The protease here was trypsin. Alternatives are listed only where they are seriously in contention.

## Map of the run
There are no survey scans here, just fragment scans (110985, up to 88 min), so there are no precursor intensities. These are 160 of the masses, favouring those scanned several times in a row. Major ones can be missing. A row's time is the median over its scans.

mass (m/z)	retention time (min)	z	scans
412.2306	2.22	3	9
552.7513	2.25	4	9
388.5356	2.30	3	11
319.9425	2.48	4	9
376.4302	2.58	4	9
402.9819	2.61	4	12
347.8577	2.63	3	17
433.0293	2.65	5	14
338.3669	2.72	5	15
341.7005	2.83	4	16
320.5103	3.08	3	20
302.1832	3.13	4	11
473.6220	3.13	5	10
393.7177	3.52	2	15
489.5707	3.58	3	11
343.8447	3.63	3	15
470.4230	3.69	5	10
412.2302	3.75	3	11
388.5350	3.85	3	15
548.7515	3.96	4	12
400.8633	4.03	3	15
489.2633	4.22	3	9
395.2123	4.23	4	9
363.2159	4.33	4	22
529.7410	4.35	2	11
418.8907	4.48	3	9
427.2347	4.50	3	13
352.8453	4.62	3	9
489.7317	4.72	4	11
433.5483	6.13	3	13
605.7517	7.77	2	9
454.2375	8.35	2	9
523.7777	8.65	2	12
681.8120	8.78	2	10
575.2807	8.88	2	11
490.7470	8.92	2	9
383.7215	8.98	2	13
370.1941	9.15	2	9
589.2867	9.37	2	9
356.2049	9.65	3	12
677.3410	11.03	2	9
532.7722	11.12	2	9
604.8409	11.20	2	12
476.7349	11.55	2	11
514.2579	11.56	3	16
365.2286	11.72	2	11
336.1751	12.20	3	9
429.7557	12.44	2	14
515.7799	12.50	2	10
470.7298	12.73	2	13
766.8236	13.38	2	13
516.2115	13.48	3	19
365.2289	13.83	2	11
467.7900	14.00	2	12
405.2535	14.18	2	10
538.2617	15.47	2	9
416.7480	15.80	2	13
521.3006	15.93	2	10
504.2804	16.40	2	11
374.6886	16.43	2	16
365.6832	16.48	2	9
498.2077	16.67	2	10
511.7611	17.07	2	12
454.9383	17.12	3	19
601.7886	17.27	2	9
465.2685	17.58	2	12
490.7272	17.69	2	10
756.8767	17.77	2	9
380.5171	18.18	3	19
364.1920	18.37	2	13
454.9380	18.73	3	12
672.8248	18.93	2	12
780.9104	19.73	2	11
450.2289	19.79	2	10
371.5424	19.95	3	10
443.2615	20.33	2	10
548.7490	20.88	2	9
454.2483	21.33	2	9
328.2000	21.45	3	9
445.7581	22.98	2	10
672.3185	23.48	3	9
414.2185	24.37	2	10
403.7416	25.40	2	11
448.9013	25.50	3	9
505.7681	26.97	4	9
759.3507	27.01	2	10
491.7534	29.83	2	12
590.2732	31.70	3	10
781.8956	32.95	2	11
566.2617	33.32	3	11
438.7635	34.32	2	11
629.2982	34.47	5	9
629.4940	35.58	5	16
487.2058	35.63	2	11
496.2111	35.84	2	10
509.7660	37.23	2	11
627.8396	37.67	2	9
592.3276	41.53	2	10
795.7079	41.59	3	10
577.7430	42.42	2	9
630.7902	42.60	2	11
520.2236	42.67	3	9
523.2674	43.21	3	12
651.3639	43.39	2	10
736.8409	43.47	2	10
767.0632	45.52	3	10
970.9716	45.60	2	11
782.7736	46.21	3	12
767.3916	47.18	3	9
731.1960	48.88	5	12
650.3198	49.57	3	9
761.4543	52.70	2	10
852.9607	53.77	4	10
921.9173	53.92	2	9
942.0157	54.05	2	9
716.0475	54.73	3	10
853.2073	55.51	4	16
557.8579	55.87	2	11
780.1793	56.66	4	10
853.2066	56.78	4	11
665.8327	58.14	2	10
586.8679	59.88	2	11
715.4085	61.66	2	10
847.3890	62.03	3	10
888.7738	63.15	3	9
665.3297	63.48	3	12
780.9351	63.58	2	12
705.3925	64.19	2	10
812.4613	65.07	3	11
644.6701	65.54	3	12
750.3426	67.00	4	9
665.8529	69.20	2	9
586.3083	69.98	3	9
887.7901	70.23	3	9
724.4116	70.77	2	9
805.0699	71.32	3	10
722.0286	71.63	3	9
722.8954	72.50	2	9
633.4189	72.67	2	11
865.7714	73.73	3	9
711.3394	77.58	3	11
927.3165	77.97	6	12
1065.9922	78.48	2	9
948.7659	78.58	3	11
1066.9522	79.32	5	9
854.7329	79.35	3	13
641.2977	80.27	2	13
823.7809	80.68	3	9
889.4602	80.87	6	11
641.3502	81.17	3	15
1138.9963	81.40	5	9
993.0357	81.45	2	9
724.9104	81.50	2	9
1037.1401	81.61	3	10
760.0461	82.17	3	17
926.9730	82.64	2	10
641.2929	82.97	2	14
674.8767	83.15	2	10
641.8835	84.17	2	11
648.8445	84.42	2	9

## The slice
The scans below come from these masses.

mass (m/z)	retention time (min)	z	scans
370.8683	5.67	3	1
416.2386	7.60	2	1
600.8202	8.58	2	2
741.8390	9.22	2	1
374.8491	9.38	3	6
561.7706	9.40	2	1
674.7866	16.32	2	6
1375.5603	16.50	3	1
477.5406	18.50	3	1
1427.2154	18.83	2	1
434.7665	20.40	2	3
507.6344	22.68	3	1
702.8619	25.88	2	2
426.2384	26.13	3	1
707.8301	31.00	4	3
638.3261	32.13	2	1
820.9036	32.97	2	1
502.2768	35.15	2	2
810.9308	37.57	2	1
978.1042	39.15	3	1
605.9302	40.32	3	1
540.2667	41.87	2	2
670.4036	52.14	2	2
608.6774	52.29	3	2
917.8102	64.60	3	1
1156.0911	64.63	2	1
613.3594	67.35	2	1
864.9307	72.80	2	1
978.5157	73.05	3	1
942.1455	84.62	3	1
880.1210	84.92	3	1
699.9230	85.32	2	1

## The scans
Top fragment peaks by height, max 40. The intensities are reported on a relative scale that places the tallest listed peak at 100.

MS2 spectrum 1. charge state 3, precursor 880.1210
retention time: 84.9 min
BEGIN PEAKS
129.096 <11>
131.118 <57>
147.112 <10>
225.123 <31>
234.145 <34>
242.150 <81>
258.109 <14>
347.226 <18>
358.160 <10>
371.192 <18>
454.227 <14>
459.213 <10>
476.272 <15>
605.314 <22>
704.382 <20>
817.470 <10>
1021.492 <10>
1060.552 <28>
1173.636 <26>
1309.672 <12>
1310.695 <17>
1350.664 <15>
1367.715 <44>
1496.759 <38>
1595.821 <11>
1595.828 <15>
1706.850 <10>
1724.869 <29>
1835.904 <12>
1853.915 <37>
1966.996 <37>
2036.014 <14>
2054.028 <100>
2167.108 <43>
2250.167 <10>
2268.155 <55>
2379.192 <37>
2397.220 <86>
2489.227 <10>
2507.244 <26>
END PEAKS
Peak labels:
y1: 147.11
b2-NH3: 225.12
y2: 234.15
b2: 242.15
internal-QE: 258.11
y3: 347.23
internal-EEV: 358.16
b3: 371.19
b4-H2O: 454.23
y4: 476.27
y5: 605.31
y6: 704.38
y7: 817.47
y9: 1060.55
y10: 1173.64
y11: 1310.70
y12: 1367.72
y13: 1496.76
y14: 1595.83
y15-H2O: 1706.85
y15: 1724.87
y16-H2O: 1835.90
y16: 1853.92
y17: 1967.00
y18-H2O: 2036.01
y18: 2054.03
y19: 2167.11
y20-H2O: 2250.17
y20: 2268.16
y21-H2O: 2379.19
y21: 2397.22
y22-H2O: 2507.24
Peptide call: LQETLSLEEVEGHLNEIVEEISK
Est. probability: 99%

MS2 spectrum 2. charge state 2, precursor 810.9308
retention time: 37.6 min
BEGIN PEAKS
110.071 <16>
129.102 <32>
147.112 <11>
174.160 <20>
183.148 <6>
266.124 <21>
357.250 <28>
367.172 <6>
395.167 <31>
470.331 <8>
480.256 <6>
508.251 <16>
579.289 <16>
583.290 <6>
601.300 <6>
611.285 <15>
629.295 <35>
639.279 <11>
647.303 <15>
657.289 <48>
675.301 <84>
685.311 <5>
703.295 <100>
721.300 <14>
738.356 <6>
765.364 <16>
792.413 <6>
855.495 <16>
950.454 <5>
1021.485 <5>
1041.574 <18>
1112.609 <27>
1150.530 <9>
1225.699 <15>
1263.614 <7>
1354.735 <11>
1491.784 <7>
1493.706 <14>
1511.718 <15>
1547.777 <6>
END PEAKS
Peak labels:
imm(H): 110.07
y1-H2O: 129.10
y1: 147.11
b3: 266.12
y3: 357.25
a4: 367.17
b4: 395.17
y4: 470.33
a5: 480.26
b5: 508.25
b6: 579.29
b7: 765.36
y8: 855.50
b9: 950.45
b10: 1021.49
y9: 1041.57
y10: 1112.61
b11: 1150.53
y11: 1225.70
b12: 1263.61
y12: 1354.74
y13: 1491.78
Peptide call: AGHEIAWGQAELPLK picked at isotope +1
Est. probability: 99%

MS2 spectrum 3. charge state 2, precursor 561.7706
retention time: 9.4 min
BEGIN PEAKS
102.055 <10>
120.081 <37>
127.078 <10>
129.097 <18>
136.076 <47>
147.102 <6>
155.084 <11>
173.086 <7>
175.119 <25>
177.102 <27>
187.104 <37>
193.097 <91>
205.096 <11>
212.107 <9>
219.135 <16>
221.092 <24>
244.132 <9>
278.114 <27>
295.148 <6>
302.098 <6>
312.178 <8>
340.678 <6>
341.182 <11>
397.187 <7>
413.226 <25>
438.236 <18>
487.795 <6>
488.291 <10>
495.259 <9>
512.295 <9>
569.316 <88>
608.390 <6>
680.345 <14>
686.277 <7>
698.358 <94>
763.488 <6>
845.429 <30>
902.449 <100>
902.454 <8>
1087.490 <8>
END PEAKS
Peak labels:
imm(E): 102.06
imm(F): 120.08
imm(Y): 136.08
y1: 175.12
internal-GF-CO: 177.10
a2: 193.10
internal-GF: 205.10
b2: 221.09
b3: 278.11
y2-NH3: 295.15
y2: 312.18
y6-H2O++: 340.68
y3: 413.23
y4: 512.30
y5: 569.32
y6-H2O: 680.35
y6: 698.36
y7: 845.43
y8: 902.45
Peptide call: GYGFEGVTHR
Est. probability: 99%

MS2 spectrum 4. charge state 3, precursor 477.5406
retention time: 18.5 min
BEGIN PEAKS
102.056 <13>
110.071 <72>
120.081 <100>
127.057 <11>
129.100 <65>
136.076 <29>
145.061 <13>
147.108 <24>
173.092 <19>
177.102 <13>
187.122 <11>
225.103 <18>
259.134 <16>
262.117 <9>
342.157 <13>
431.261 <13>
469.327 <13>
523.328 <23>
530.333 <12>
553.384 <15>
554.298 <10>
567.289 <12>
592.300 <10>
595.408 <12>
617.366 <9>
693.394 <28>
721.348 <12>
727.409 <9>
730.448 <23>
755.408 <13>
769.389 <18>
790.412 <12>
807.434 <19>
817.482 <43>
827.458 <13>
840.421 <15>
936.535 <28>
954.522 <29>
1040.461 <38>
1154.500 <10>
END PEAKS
Peak labels:
imm(E): 102.06
imm(H): 110.07
imm(F): 120.08
a2: 177.10
b3: 342.16
b5: 592.30
b6: 721.35
b9: 1040.46
b10: 1154.50
Peptide call: GFHIHEFGDNSNG
Est. probability: 75%

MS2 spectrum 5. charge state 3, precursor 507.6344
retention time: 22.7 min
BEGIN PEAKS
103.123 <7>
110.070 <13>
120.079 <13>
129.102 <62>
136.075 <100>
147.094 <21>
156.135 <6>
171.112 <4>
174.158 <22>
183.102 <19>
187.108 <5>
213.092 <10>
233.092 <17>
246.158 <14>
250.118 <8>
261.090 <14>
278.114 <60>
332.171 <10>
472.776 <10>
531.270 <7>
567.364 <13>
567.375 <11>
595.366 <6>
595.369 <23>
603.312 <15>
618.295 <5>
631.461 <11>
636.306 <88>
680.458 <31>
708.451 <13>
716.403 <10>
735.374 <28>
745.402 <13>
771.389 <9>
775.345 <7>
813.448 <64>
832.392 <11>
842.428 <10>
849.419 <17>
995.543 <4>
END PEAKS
Peak labels:
y2: 246.16
a5: 567.38
b5: 595.37
y5: 603.31
a6: 680.46
b6: 708.45
y6: 716.40
y7: 813.45
Peptide call: KRPNVIPIIEDAR
Est. probability: 90%

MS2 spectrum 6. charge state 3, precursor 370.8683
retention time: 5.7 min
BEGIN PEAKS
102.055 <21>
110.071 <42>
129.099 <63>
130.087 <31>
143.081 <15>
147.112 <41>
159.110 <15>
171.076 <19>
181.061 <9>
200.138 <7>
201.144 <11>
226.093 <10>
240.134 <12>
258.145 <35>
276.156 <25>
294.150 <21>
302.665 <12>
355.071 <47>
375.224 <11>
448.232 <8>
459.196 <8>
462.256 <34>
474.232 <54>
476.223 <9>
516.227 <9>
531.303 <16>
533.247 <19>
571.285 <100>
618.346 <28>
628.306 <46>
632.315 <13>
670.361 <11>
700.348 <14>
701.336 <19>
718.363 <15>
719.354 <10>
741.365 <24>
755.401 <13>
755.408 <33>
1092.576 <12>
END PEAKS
Peak labels:
imm(E): 102.06
imm(H): 110.07
y1-NH3: 130.09
y1: 147.11
y2-H2O: 258.15
y2: 276.16
y3: 375.22
y4: 462.26
b9-NH3++: 474.23
b4-NH3: 476.22
b5-NH3: 533.25
y6: 618.35
b6-NH3: 632.32
b7-H2O: 718.36
b7-NH3: 719.35
y7: 755.41
Peptide call: QNIHGVSVEK
Est. probability: 99%

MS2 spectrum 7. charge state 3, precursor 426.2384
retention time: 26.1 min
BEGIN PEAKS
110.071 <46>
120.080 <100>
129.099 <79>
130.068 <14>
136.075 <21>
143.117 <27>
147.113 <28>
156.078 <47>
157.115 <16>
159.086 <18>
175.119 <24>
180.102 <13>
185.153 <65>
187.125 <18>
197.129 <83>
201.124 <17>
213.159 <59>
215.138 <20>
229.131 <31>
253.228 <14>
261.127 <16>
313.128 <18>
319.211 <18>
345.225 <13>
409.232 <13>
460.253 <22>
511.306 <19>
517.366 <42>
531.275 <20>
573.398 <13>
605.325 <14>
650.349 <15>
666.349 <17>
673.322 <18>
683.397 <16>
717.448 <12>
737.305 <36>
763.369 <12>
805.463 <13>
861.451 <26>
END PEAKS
Peak labels: nothing assigned
Peptide call: no reliable match

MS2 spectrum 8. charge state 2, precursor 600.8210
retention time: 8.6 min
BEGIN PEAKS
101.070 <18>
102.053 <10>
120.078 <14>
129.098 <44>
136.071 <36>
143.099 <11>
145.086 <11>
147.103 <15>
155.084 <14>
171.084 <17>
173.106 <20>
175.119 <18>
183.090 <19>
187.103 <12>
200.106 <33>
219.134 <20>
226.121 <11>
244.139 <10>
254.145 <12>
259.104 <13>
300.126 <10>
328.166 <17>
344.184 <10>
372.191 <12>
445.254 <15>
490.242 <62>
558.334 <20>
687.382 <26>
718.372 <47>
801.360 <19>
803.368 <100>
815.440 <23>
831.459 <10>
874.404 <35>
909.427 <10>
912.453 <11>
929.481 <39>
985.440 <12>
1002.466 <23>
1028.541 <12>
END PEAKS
Peak labels:
imm(Q): 101.07
b2-H2O: 155.08
y1: 175.12
b3-H2O: 254.15
y4: 445.25
y5: 558.33
y6: 687.38
y7: 815.44
y8-NH3: 912.45
y8: 929.48
y9: 1028.54
Peptide call: ATVNQELAQAR
Est. probability: 99%

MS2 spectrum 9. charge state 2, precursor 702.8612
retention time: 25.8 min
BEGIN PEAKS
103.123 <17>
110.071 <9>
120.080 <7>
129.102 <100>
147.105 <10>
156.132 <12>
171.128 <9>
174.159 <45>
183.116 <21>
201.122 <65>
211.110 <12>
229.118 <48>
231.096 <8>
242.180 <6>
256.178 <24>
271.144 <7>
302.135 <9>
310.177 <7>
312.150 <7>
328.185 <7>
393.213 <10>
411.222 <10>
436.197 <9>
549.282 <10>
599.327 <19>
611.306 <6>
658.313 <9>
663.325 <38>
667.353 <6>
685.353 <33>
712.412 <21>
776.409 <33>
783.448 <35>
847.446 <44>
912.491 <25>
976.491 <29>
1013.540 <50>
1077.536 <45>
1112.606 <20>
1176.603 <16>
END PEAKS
Peak labels:
a2: 201.12
b2-H2O: 211.11
b2: 229.12
internal-TE: 231.10
internal-TEA: 302.14
b3-H2O: 310.18
b3: 328.19
b4-H2O: 411.22
y3: 436.20
y4: 549.28
y5-CH4SO: 599.33
b6-H2O: 611.31
y5: 663.33
y6-CH4SO: 712.41
y6: 776.41
y7-CH4SO: 783.45
y7: 847.45
y8-CH4SO: 912.49
y8: 976.49
y9-CH4SO: 1013.54
y9: 1077.54
y10-CH4SO: 1112.61
y10: 1176.60
Peptide call: EVVTEAINIM(+15.99)NR
Est. probability: 99%

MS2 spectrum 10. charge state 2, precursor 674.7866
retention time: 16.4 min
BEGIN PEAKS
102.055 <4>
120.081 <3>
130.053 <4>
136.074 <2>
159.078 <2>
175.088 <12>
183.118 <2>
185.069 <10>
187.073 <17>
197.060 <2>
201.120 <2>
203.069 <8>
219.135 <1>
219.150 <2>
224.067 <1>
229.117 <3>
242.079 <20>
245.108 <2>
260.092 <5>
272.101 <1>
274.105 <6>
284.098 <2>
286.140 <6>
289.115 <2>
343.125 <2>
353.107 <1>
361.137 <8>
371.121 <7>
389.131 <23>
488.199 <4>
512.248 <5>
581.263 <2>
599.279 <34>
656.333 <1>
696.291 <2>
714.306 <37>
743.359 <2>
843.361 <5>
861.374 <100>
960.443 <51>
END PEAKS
Peak labels:
imm(E): 102.06
imm(F): 120.08
imm(Y): 136.07
internal-GE-CO: 159.08
internal-GE: 187.07
b2: 203.07
internal-EV: 229.12
b3-H2O: 242.08
internal-SGE: 274.11
internal-GEV: 286.14
a4: 361.14
b4-H2O: 371.12
b4: 389.13
b5: 488.20
y4: 512.25
y5-H2O: 581.26
y5: 599.28
y6-H2O: 696.29
y6: 714.31
y7-H2O: 843.36
y7: 861.37
y8: 960.44
Peptide call: DSGEVFDSSYSR
Est. probability: 99%

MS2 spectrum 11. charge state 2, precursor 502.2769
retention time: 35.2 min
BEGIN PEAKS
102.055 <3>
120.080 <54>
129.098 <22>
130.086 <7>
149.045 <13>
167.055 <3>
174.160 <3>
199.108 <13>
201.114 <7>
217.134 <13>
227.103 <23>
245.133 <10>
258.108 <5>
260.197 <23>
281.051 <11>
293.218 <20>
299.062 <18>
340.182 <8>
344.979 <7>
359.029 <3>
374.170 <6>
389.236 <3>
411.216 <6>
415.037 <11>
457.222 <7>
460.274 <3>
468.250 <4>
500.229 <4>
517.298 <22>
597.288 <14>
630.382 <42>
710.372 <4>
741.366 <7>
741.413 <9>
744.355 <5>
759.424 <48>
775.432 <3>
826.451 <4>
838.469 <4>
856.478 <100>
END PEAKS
Peak labels:
imm(E): 102.06
imm(F): 120.08
y1-NH3: 130.09
internal-PE-CO: 199.11
a2: 217.13
internal-PE: 227.10
internal-GAE: 258.11
y2: 260.20
b3: 374.17
y3: 389.24
y4: 460.27
y5: 517.30
internal-PELGAE: 597.29
y6: 630.38
y7-H2O: 741.41
b7: 744.36
y7: 759.42
y8-H2O: 838.47
y8: 856.48
Peptide call: FPELGAEIK
Est. probability: 99%

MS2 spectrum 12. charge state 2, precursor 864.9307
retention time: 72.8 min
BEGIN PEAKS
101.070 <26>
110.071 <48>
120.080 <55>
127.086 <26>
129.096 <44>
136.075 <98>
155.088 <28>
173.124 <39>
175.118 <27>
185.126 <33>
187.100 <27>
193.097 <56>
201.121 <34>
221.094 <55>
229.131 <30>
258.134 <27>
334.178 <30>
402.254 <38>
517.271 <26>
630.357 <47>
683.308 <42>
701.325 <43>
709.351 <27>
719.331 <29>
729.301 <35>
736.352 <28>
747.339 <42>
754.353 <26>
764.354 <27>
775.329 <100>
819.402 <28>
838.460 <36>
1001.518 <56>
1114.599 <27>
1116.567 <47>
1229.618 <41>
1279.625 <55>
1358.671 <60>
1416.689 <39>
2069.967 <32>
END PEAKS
Peak labels:
imm(H): 110.07
imm(Y): 136.08
y1: 175.12
y8: 838.46
y9: 1001.52
y10: 1114.60
y11: 1229.62
y12: 1358.67
Peptide call: ADAIEDIYAEAHAAIR
Est. probability: 90%

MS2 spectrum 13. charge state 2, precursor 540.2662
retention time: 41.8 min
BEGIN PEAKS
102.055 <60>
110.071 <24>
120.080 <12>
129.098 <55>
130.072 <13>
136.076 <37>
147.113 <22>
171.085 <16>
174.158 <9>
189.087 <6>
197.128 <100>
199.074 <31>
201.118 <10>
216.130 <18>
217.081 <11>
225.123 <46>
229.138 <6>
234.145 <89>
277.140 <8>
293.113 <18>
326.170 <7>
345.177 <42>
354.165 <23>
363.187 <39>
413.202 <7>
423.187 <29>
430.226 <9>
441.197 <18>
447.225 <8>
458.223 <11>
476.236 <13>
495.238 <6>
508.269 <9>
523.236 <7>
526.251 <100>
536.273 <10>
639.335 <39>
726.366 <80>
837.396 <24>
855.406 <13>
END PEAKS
Peak labels:
imm(E): 102.06
imm(Y): 136.08
y1: 147.11
internal-ES-CO: 189.09
a2: 197.13
internal-ES: 217.08
b2: 225.12
y2: 234.15
internal-YE: 293.11
a3: 326.17
y3-H2O: 345.18
b3: 354.17
y3: 363.19
a4: 413.20
b4-H2O: 423.19
b4: 441.20
y8-NH3++: 476.24
y4: 526.25
b5-H2O: 536.27
y5: 639.34
y6: 726.37
y7-H2O: 837.40
y7: 855.41
Peptide call: (-17.03)-QLESLYESK
Est. probability: 99%

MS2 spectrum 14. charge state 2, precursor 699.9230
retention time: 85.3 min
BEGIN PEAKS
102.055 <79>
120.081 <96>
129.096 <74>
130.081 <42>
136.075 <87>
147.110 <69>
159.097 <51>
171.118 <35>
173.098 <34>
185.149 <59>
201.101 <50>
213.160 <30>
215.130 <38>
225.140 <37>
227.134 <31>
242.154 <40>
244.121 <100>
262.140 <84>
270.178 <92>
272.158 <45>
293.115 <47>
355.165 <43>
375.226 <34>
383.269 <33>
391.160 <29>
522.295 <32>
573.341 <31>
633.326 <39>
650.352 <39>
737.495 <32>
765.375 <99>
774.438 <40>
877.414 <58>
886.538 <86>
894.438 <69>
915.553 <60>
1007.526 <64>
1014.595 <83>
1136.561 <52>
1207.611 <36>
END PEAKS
Peak labels:
b3: 272.16
y5: 573.34
y8: 886.54
y9: 1014.60
Peptide call: SALIQSLLGDLIR
Est. probability: 90%

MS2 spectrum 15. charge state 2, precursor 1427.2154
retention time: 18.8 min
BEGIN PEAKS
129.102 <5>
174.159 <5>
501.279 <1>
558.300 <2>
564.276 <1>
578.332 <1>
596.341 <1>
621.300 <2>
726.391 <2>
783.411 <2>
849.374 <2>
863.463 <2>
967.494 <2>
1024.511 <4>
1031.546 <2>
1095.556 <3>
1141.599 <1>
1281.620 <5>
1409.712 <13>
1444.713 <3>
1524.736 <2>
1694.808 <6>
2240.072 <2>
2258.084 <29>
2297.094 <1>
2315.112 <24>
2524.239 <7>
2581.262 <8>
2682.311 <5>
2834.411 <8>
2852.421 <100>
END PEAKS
Peak labels:
y5: 501.28
y6: 558.30
b7-H2O: 578.33
b7: 596.34
y8: 726.39
y9: 783.41
b10: 863.46
y11: 967.49
y12: 1024.51
b12: 1031.55
y13: 1095.56
b14-H2O: 1141.60
y15: 1281.62
y16: 1409.71
b17: 1444.71
y17: 1524.74
y19: 1694.81
y26-H2O: 2240.07
y26: 2258.08
y27-H2O: 2297.09
y27: 2315.11
Peptide call: GLTGPIGPP(+15.99)GPAGAP(+15.99)GDKGEAGPSGPAGPTGAR
Est. probability: 35%

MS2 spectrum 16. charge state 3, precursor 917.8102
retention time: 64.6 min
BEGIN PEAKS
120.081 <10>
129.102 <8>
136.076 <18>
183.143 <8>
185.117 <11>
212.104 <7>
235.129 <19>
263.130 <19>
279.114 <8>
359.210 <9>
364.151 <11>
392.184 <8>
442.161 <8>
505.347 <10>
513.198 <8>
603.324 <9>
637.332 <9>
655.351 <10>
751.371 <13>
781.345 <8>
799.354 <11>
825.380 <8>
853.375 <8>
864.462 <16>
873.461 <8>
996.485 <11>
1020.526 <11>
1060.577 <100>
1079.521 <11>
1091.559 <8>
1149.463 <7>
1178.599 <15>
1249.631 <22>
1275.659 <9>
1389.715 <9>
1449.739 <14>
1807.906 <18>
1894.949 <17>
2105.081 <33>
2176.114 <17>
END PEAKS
Peak labels:
imm(F): 120.08
y1-H2O: 129.10
imm(Y): 136.08
internal-YEA: 364.15
b3: 392.18
y5: 603.32
y8: 873.46
y9: 1020.53
y10: 1091.56
y11: 1178.60
y12: 1249.63
b13: 1389.72
y14: 1449.74
y17: 1807.91
y18: 1894.95
y20: 2105.08
y21: 2176.11
Peptide call: VYEALAPISPNFSIASAFGNVHGVYK
Est. probability: 99%

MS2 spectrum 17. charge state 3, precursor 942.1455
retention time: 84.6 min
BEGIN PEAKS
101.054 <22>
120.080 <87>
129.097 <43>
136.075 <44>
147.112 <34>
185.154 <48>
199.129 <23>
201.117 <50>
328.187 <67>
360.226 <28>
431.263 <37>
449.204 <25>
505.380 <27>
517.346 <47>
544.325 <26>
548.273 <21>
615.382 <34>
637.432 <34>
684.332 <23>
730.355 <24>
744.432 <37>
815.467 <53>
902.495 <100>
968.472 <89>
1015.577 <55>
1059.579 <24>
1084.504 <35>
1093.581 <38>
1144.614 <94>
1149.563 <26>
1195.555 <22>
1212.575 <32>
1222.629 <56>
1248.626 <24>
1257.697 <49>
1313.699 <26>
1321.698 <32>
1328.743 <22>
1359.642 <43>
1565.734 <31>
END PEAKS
Peak labels:
imm(F): 120.08
imm(Y): 136.08
y1: 147.11
b3: 328.19
y3: 360.23
y4: 431.26
y6: 615.38
y7: 744.43
y8: 815.47
y9: 902.50
y10: 1015.58
y11: 1144.61
y12: 1257.70
y13: 1328.74
b15: 1565.73
Peptide call: IVDISYGGENGFNQAIELSAEALANVK picked at isotope +2
Est. probability: 75%
Runners-up: IVDISYGGEN(+0.98)GFNQAIELSAEALANVK picked at isotope +1 (prob. 10%)

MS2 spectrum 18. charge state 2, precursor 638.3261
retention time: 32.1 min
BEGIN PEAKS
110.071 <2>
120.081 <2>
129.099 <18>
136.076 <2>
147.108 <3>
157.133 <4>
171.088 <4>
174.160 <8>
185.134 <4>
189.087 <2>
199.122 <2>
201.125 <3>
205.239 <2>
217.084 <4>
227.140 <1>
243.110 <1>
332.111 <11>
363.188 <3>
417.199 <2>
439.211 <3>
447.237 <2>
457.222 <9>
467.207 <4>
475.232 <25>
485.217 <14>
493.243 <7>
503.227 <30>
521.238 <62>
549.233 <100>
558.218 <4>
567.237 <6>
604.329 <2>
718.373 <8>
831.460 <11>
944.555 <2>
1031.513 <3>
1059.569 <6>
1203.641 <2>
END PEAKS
Peak labels:
a2: 189.09
b2: 217.08
b3: 332.11
y3: 363.19
y5: 604.33
y6: 718.37
y7: 831.46
y8: 944.56
y9: 1059.57
Peptide call: TDDIINQLSEK
Est. probability: 90%

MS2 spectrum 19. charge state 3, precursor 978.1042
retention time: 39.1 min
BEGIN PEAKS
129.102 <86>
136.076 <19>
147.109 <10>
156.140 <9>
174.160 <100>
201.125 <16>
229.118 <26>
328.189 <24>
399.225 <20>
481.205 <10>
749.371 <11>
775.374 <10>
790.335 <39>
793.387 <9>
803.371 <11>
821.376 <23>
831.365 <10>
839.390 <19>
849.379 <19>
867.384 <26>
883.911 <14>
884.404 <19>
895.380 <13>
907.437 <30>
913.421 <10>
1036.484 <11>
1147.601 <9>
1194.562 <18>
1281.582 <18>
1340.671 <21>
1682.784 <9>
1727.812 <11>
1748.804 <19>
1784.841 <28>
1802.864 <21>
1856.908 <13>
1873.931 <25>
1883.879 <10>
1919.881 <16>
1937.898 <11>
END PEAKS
Peak labels:
y1-H2O: 129.10
imm(Y): 136.08
a2: 201.13
b2: 229.12
b3: 328.19
b4: 399.23
y7: 749.37
y9: 907.44
y10: 1036.48
y12: 1194.56
y13: 1281.58
Peptide call: DLVAVDYSTGSEYSYSGTEGTSDSIEAK picked at isotope +1
Est. probability: 90%

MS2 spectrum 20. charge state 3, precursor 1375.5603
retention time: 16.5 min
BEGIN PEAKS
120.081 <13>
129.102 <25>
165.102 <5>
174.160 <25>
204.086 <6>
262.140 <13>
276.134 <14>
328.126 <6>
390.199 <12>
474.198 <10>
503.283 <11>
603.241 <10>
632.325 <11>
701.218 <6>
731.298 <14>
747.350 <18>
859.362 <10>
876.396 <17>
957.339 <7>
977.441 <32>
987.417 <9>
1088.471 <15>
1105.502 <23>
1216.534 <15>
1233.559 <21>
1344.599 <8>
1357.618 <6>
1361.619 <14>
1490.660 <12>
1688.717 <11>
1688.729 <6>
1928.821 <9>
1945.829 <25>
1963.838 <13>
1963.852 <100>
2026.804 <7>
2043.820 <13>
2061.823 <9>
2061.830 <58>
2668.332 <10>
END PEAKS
Peak labels: nothing assigned
Peptide call: no confident match

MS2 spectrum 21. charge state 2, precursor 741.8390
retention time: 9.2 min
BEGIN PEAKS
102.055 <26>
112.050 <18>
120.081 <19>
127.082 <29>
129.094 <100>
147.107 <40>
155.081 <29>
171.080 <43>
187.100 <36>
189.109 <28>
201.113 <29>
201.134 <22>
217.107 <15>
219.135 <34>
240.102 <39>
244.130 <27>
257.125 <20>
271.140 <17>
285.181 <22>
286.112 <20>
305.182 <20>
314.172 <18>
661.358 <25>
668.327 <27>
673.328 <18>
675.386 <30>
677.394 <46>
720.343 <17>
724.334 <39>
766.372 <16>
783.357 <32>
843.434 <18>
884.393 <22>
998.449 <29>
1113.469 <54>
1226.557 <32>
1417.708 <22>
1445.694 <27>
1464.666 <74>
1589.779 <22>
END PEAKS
Peak labels:
imm(E): 102.06
imm(F): 120.08
b2-NH3: 240.10
b2: 257.13
y3: 305.18
y6: 668.33
y7: 783.36
y8: 884.39
y9: 998.45
y10: 1113.47
y11: 1226.56
Peptide call: QQIDNTDFSESAK
Est. probability: 99%

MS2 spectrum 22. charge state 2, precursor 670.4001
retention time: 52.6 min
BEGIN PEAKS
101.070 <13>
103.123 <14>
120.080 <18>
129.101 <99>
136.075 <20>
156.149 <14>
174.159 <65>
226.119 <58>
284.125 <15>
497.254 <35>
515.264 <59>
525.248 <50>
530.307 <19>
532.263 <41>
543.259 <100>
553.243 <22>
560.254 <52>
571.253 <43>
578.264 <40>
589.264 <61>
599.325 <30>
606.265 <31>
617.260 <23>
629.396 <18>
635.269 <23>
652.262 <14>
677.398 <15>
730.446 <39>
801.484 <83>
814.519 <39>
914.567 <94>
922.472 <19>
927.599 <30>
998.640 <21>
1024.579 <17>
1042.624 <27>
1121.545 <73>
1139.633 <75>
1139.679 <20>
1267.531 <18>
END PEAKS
Peak labels:
imm(Q): 101.07
y5: 629.40
y6: 730.45
y7: 801.48
y8: 914.57
y9: 1042.62
y10: 1139.68
Peptide call: LSPQLATVLLER
Est. probability: 99%

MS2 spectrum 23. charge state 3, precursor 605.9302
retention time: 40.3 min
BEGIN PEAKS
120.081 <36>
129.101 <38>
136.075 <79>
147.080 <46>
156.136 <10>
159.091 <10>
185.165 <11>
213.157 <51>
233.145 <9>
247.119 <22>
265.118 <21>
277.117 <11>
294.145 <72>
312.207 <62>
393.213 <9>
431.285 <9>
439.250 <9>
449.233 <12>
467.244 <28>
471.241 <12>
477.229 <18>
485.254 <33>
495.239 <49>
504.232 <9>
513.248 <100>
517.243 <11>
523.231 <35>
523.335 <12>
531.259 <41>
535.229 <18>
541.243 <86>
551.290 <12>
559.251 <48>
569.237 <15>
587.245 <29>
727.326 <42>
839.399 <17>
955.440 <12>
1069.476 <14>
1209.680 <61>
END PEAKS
Peak labels:
imm(F): 120.08
imm(Y): 136.08
imm(W): 159.09
a2: 265.12
y4-H2O: 523.23
y4: 541.24
y5: 727.33
y7: 955.44
y8: 1069.48
Peptide call: EYYSGFNDIWNDHR
Est. probability: 65%

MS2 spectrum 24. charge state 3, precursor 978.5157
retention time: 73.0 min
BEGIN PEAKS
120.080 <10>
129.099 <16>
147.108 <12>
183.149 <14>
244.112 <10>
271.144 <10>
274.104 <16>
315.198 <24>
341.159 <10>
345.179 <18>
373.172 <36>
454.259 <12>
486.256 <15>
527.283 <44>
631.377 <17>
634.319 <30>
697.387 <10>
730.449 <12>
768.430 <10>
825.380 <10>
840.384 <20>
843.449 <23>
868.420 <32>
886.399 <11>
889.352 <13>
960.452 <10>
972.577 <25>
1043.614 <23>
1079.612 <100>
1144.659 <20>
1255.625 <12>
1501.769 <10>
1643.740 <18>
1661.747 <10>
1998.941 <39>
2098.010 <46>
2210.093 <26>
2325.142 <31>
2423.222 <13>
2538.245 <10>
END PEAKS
Peak labels:
b3: 274.10
a4: 345.18
b4: 373.17
b5: 486.26
y5: 527.28
y7: 697.39
y8: 768.43
y11: 1079.61
Peptide call: ASDVIPTITWGTSPQDALPITAAVPDPAK picked at isotope +1
Est. probability: 90%

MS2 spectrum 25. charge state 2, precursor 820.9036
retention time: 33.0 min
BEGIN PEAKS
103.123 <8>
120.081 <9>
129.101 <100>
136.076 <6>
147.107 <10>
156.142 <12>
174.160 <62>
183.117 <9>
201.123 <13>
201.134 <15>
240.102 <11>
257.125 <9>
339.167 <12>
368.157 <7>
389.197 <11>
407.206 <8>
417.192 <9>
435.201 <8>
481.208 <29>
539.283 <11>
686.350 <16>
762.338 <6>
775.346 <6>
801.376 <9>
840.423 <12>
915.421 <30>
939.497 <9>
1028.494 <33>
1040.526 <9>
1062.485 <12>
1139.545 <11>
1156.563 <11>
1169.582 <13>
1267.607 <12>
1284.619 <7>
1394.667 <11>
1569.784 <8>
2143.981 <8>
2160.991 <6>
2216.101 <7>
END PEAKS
Peak labels:
imm(F): 120.08
y1-H2O: 129.10
a2: 201.12
b3-H2O: 339.17
y5: 539.28
y6: 686.35
y7: 801.38
b7: 840.42
y8: 915.42
y9: 1028.49
y10-NH3: 1139.55
y10: 1156.56
y11-NH3: 1267.61
y11: 1284.62
y12-H2O: 1394.67
Peptide call: EVQQQINDFGSFTK
Est. probability: 90%

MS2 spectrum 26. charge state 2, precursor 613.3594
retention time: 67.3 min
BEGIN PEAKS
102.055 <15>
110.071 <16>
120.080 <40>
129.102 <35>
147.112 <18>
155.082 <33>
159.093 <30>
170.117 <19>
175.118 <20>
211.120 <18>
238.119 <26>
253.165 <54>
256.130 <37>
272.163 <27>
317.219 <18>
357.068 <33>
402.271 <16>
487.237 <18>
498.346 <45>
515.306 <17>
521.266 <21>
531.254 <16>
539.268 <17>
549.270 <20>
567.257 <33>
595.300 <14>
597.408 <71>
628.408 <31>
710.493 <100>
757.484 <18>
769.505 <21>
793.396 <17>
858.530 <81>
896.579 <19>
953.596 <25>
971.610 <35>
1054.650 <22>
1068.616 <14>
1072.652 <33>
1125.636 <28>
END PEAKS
Peak labels:
a2: 129.10
imm(W): 159.09
y1: 175.12
y4: 498.35
y5: 597.41
y6: 710.49
y7: 896.58
y8: 953.60
y9: 1068.62
y10: 1125.64
Peptide call: VGDGWLVLLPR picked at isotope +1
Est. probability: 99%

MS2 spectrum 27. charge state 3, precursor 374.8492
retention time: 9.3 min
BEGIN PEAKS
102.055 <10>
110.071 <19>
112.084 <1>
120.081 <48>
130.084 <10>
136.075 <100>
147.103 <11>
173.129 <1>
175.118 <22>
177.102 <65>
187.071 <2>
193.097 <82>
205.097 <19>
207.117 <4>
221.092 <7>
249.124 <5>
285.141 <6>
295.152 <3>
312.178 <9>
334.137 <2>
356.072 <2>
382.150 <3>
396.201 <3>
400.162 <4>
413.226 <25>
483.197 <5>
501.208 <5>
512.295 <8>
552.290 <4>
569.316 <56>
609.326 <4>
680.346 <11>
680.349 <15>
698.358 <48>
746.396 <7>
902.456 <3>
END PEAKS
Same neutral mass as scan 3, in a different charge state and at about the same time. Recurring here: scan 3's b2, y1, y2, y3, y4, y5, y6 and y8.
Peak labels:
imm(E): 102.06
imm(H): 110.07
imm(F): 120.08
imm(Y): 136.08
y1: 175.12
internal-GF-CO: 177.10
internal-EG: 187.07
a2: 193.10
internal-GF: 205.10
y3++: 207.12
b2: 221.09
y2-NH3: 295.15
y2: 312.18
y3-NH3: 396.20
y3: 413.23
y4: 512.30
y5-NH3: 552.29
y5: 569.32
y6-H2O: 680.35
y6: 698.36
y8: 902.46
Peptide call: GYGFEGVTHR
Est. probability: 99%

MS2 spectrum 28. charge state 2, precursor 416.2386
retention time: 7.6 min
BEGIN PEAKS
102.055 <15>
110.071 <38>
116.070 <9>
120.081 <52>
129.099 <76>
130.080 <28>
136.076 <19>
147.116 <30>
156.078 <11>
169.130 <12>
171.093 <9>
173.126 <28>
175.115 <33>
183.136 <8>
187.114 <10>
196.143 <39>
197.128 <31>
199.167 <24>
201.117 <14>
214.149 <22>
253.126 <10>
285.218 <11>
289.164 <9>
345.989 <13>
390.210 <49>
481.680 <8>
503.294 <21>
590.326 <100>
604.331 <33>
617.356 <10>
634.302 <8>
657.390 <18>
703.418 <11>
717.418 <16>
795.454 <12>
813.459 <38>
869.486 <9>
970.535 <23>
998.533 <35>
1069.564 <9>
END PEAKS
Peak labels:
y2: 289.16
y3: 390.21
y4: 503.29
y5: 590.33
Peptide call: QLSLTNR
Est. probability: 99%

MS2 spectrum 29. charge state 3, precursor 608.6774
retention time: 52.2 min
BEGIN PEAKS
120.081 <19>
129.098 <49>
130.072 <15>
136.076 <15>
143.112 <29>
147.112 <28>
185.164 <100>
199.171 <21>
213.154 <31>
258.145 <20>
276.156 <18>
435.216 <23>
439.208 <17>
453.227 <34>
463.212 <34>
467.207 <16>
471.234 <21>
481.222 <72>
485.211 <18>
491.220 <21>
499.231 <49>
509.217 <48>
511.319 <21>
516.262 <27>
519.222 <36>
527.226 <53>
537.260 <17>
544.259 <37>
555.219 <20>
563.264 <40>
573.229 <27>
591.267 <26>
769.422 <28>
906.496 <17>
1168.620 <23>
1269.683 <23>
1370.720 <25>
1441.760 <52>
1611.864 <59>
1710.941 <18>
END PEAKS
Peak labels:
imm(F): 120.08
y1: 147.11
a2: 185.16
y2-H2O: 258.15
y2: 276.16
y9: 1168.62
y10: 1269.68
y11: 1370.72
y12: 1441.76
y14: 1611.86
y15: 1710.94
Peptide call: IVGIATTFDKEFLIEK
Est. probability: 99%

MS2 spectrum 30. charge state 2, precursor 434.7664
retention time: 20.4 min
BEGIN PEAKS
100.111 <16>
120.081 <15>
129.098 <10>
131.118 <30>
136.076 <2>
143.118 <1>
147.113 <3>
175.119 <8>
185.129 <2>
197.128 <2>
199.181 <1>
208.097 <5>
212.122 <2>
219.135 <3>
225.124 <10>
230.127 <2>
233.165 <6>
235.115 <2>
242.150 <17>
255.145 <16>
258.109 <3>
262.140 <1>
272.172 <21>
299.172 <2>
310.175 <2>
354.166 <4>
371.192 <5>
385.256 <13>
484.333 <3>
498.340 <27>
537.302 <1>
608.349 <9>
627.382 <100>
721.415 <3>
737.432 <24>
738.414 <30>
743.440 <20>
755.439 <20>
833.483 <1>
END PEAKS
Peak labels:
y1: 175.12
b2-NH3: 225.12
b2: 242.15
y2-NH3: 255.15
internal-QE: 258.11
y2: 272.17
b3-NH3: 354.17
b3: 371.19
y3: 385.26
y4: 498.34
y5: 627.38
y6-H2O: 737.43
y6-NH3: 738.41
y6: 755.44
Peptide call: LQEILPR
Est. probability: 99%

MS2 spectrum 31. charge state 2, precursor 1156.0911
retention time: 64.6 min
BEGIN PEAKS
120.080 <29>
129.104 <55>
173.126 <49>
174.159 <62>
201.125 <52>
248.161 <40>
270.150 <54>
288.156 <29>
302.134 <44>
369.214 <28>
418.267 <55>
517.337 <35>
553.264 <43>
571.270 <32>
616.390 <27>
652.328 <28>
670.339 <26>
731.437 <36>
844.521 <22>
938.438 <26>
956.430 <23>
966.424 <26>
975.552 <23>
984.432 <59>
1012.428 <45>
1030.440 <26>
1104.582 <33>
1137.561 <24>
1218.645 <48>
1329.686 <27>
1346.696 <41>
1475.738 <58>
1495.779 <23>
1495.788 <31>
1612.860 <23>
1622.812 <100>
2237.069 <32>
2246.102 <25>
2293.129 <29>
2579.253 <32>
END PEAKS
Peak labels:
imm(F): 120.08
y1-H2O: 129.10
a2: 173.13
b2: 201.13
y2: 248.16
b3-H2O: 270.15
b3: 288.16
internal-SVD: 302.13
b4-H2O: 369.21
y4: 418.27
y5: 517.34
b6-H2O: 571.27
b7-H2O: 670.34
y7: 731.44
y8: 844.52
y9: 975.55
y10: 1104.58
y11: 1218.65
y12-NH3: 1329.69
y12: 1346.70
y13: 1475.74
y14: 1622.81
Peptide call: TVSVDSVFEQNEMIDVVAVTK picked at isotope +1
Est. probability: 90%

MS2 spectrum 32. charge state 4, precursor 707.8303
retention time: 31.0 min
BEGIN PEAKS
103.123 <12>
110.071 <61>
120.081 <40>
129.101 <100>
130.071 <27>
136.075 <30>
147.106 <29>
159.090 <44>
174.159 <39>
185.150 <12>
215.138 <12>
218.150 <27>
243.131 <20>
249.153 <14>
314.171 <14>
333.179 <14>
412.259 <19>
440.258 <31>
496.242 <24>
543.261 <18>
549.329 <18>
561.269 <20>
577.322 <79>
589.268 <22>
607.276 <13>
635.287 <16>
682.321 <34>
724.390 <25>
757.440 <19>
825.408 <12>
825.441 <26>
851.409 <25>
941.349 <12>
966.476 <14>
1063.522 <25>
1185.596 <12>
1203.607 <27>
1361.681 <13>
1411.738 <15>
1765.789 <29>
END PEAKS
Peak labels:
imm(H): 110.07
imm(F): 120.08
y1-H2O: 129.10
imm(Y): 136.08
imm(W): 159.09
y2: 218.15
y3: 333.18
b4: 440.26
y4: 496.24
a5: 549.33
b5: 577.32
b15+++: 589.27
y5: 682.32
b6: 724.39
b7: 825.44
y8: 966.48
y9: 1063.52
b11-H2O: 1185.60
b11: 1203.61
b15: 1765.79
Peptide call: RPSVHFTPSHGWM(+15.99)NDPNGLWYDAK
Est. probability: 90%
Runners-up: RPSVHFTPSHGW(+15.99)MNDPNGLWYDAK (prob. 10%)

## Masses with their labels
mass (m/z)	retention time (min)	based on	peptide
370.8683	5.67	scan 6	QNIHGVSVEK
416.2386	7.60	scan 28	QLSLTNR
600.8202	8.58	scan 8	ATVNQELAQAR
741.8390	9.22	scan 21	QQIDNTDFSESAK
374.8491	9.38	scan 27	GYGFEGVTHR
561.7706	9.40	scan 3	GYGFEGVTHR
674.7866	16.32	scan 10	DSGEVFDSSYSR
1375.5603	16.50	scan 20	not assigned
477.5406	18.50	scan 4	GFHIHEFGDNSNG (uncertain)
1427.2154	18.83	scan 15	GLTGPIGPP(+15.99)GPAGAP(+15.99)GDKGEAGPSGPAGPTGAR (only a guess)
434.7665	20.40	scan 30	LQEILPR
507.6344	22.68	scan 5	KRPNVIPIIEDAR
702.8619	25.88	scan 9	EVVTEAINIM(+15.99)NR
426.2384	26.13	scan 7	not assigned
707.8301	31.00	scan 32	RPSVHFTPSHGWM(+15.99)NDPNGLWYDAK (site uncertain)
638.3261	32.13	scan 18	TDDIINQLSEK
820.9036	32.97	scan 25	EVQQQINDFGSFTK
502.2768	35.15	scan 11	FPELGAEIK
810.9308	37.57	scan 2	AGHEIAWGQAELPLK picked at isotope +1
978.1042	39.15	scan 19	DLVAVDYSTGSEYSYSGTEGTSDSIEAK picked at isotope +1
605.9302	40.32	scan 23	EYYSGFNDIWNDHR (uncertain)
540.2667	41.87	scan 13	(-17.03)-QLESLYESK
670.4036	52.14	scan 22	LSPQLATVLLER
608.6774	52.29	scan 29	IVGIATTFDKEFLIEK
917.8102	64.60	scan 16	VYEALAPISPNFSIASAFGNVHGVYK
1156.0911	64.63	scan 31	TVSVDSVFEQNEMIDVVAVTK picked at isotope +1
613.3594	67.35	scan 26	VGDGWLVLLPR picked at isotope +1
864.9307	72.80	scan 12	ADAIEDIYAEAHAAIR
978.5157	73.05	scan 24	ASDVIPTITWGTSPQDALPITAAVPDPAK picked at isotope +1
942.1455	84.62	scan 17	IVDISYGGENGFNQAIELSAEALANVK picked at isotope +2 (uncertain)
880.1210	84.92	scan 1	LQETLSLEEVEGHLNEIVEEISK
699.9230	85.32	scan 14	SALIQSLLGDLIR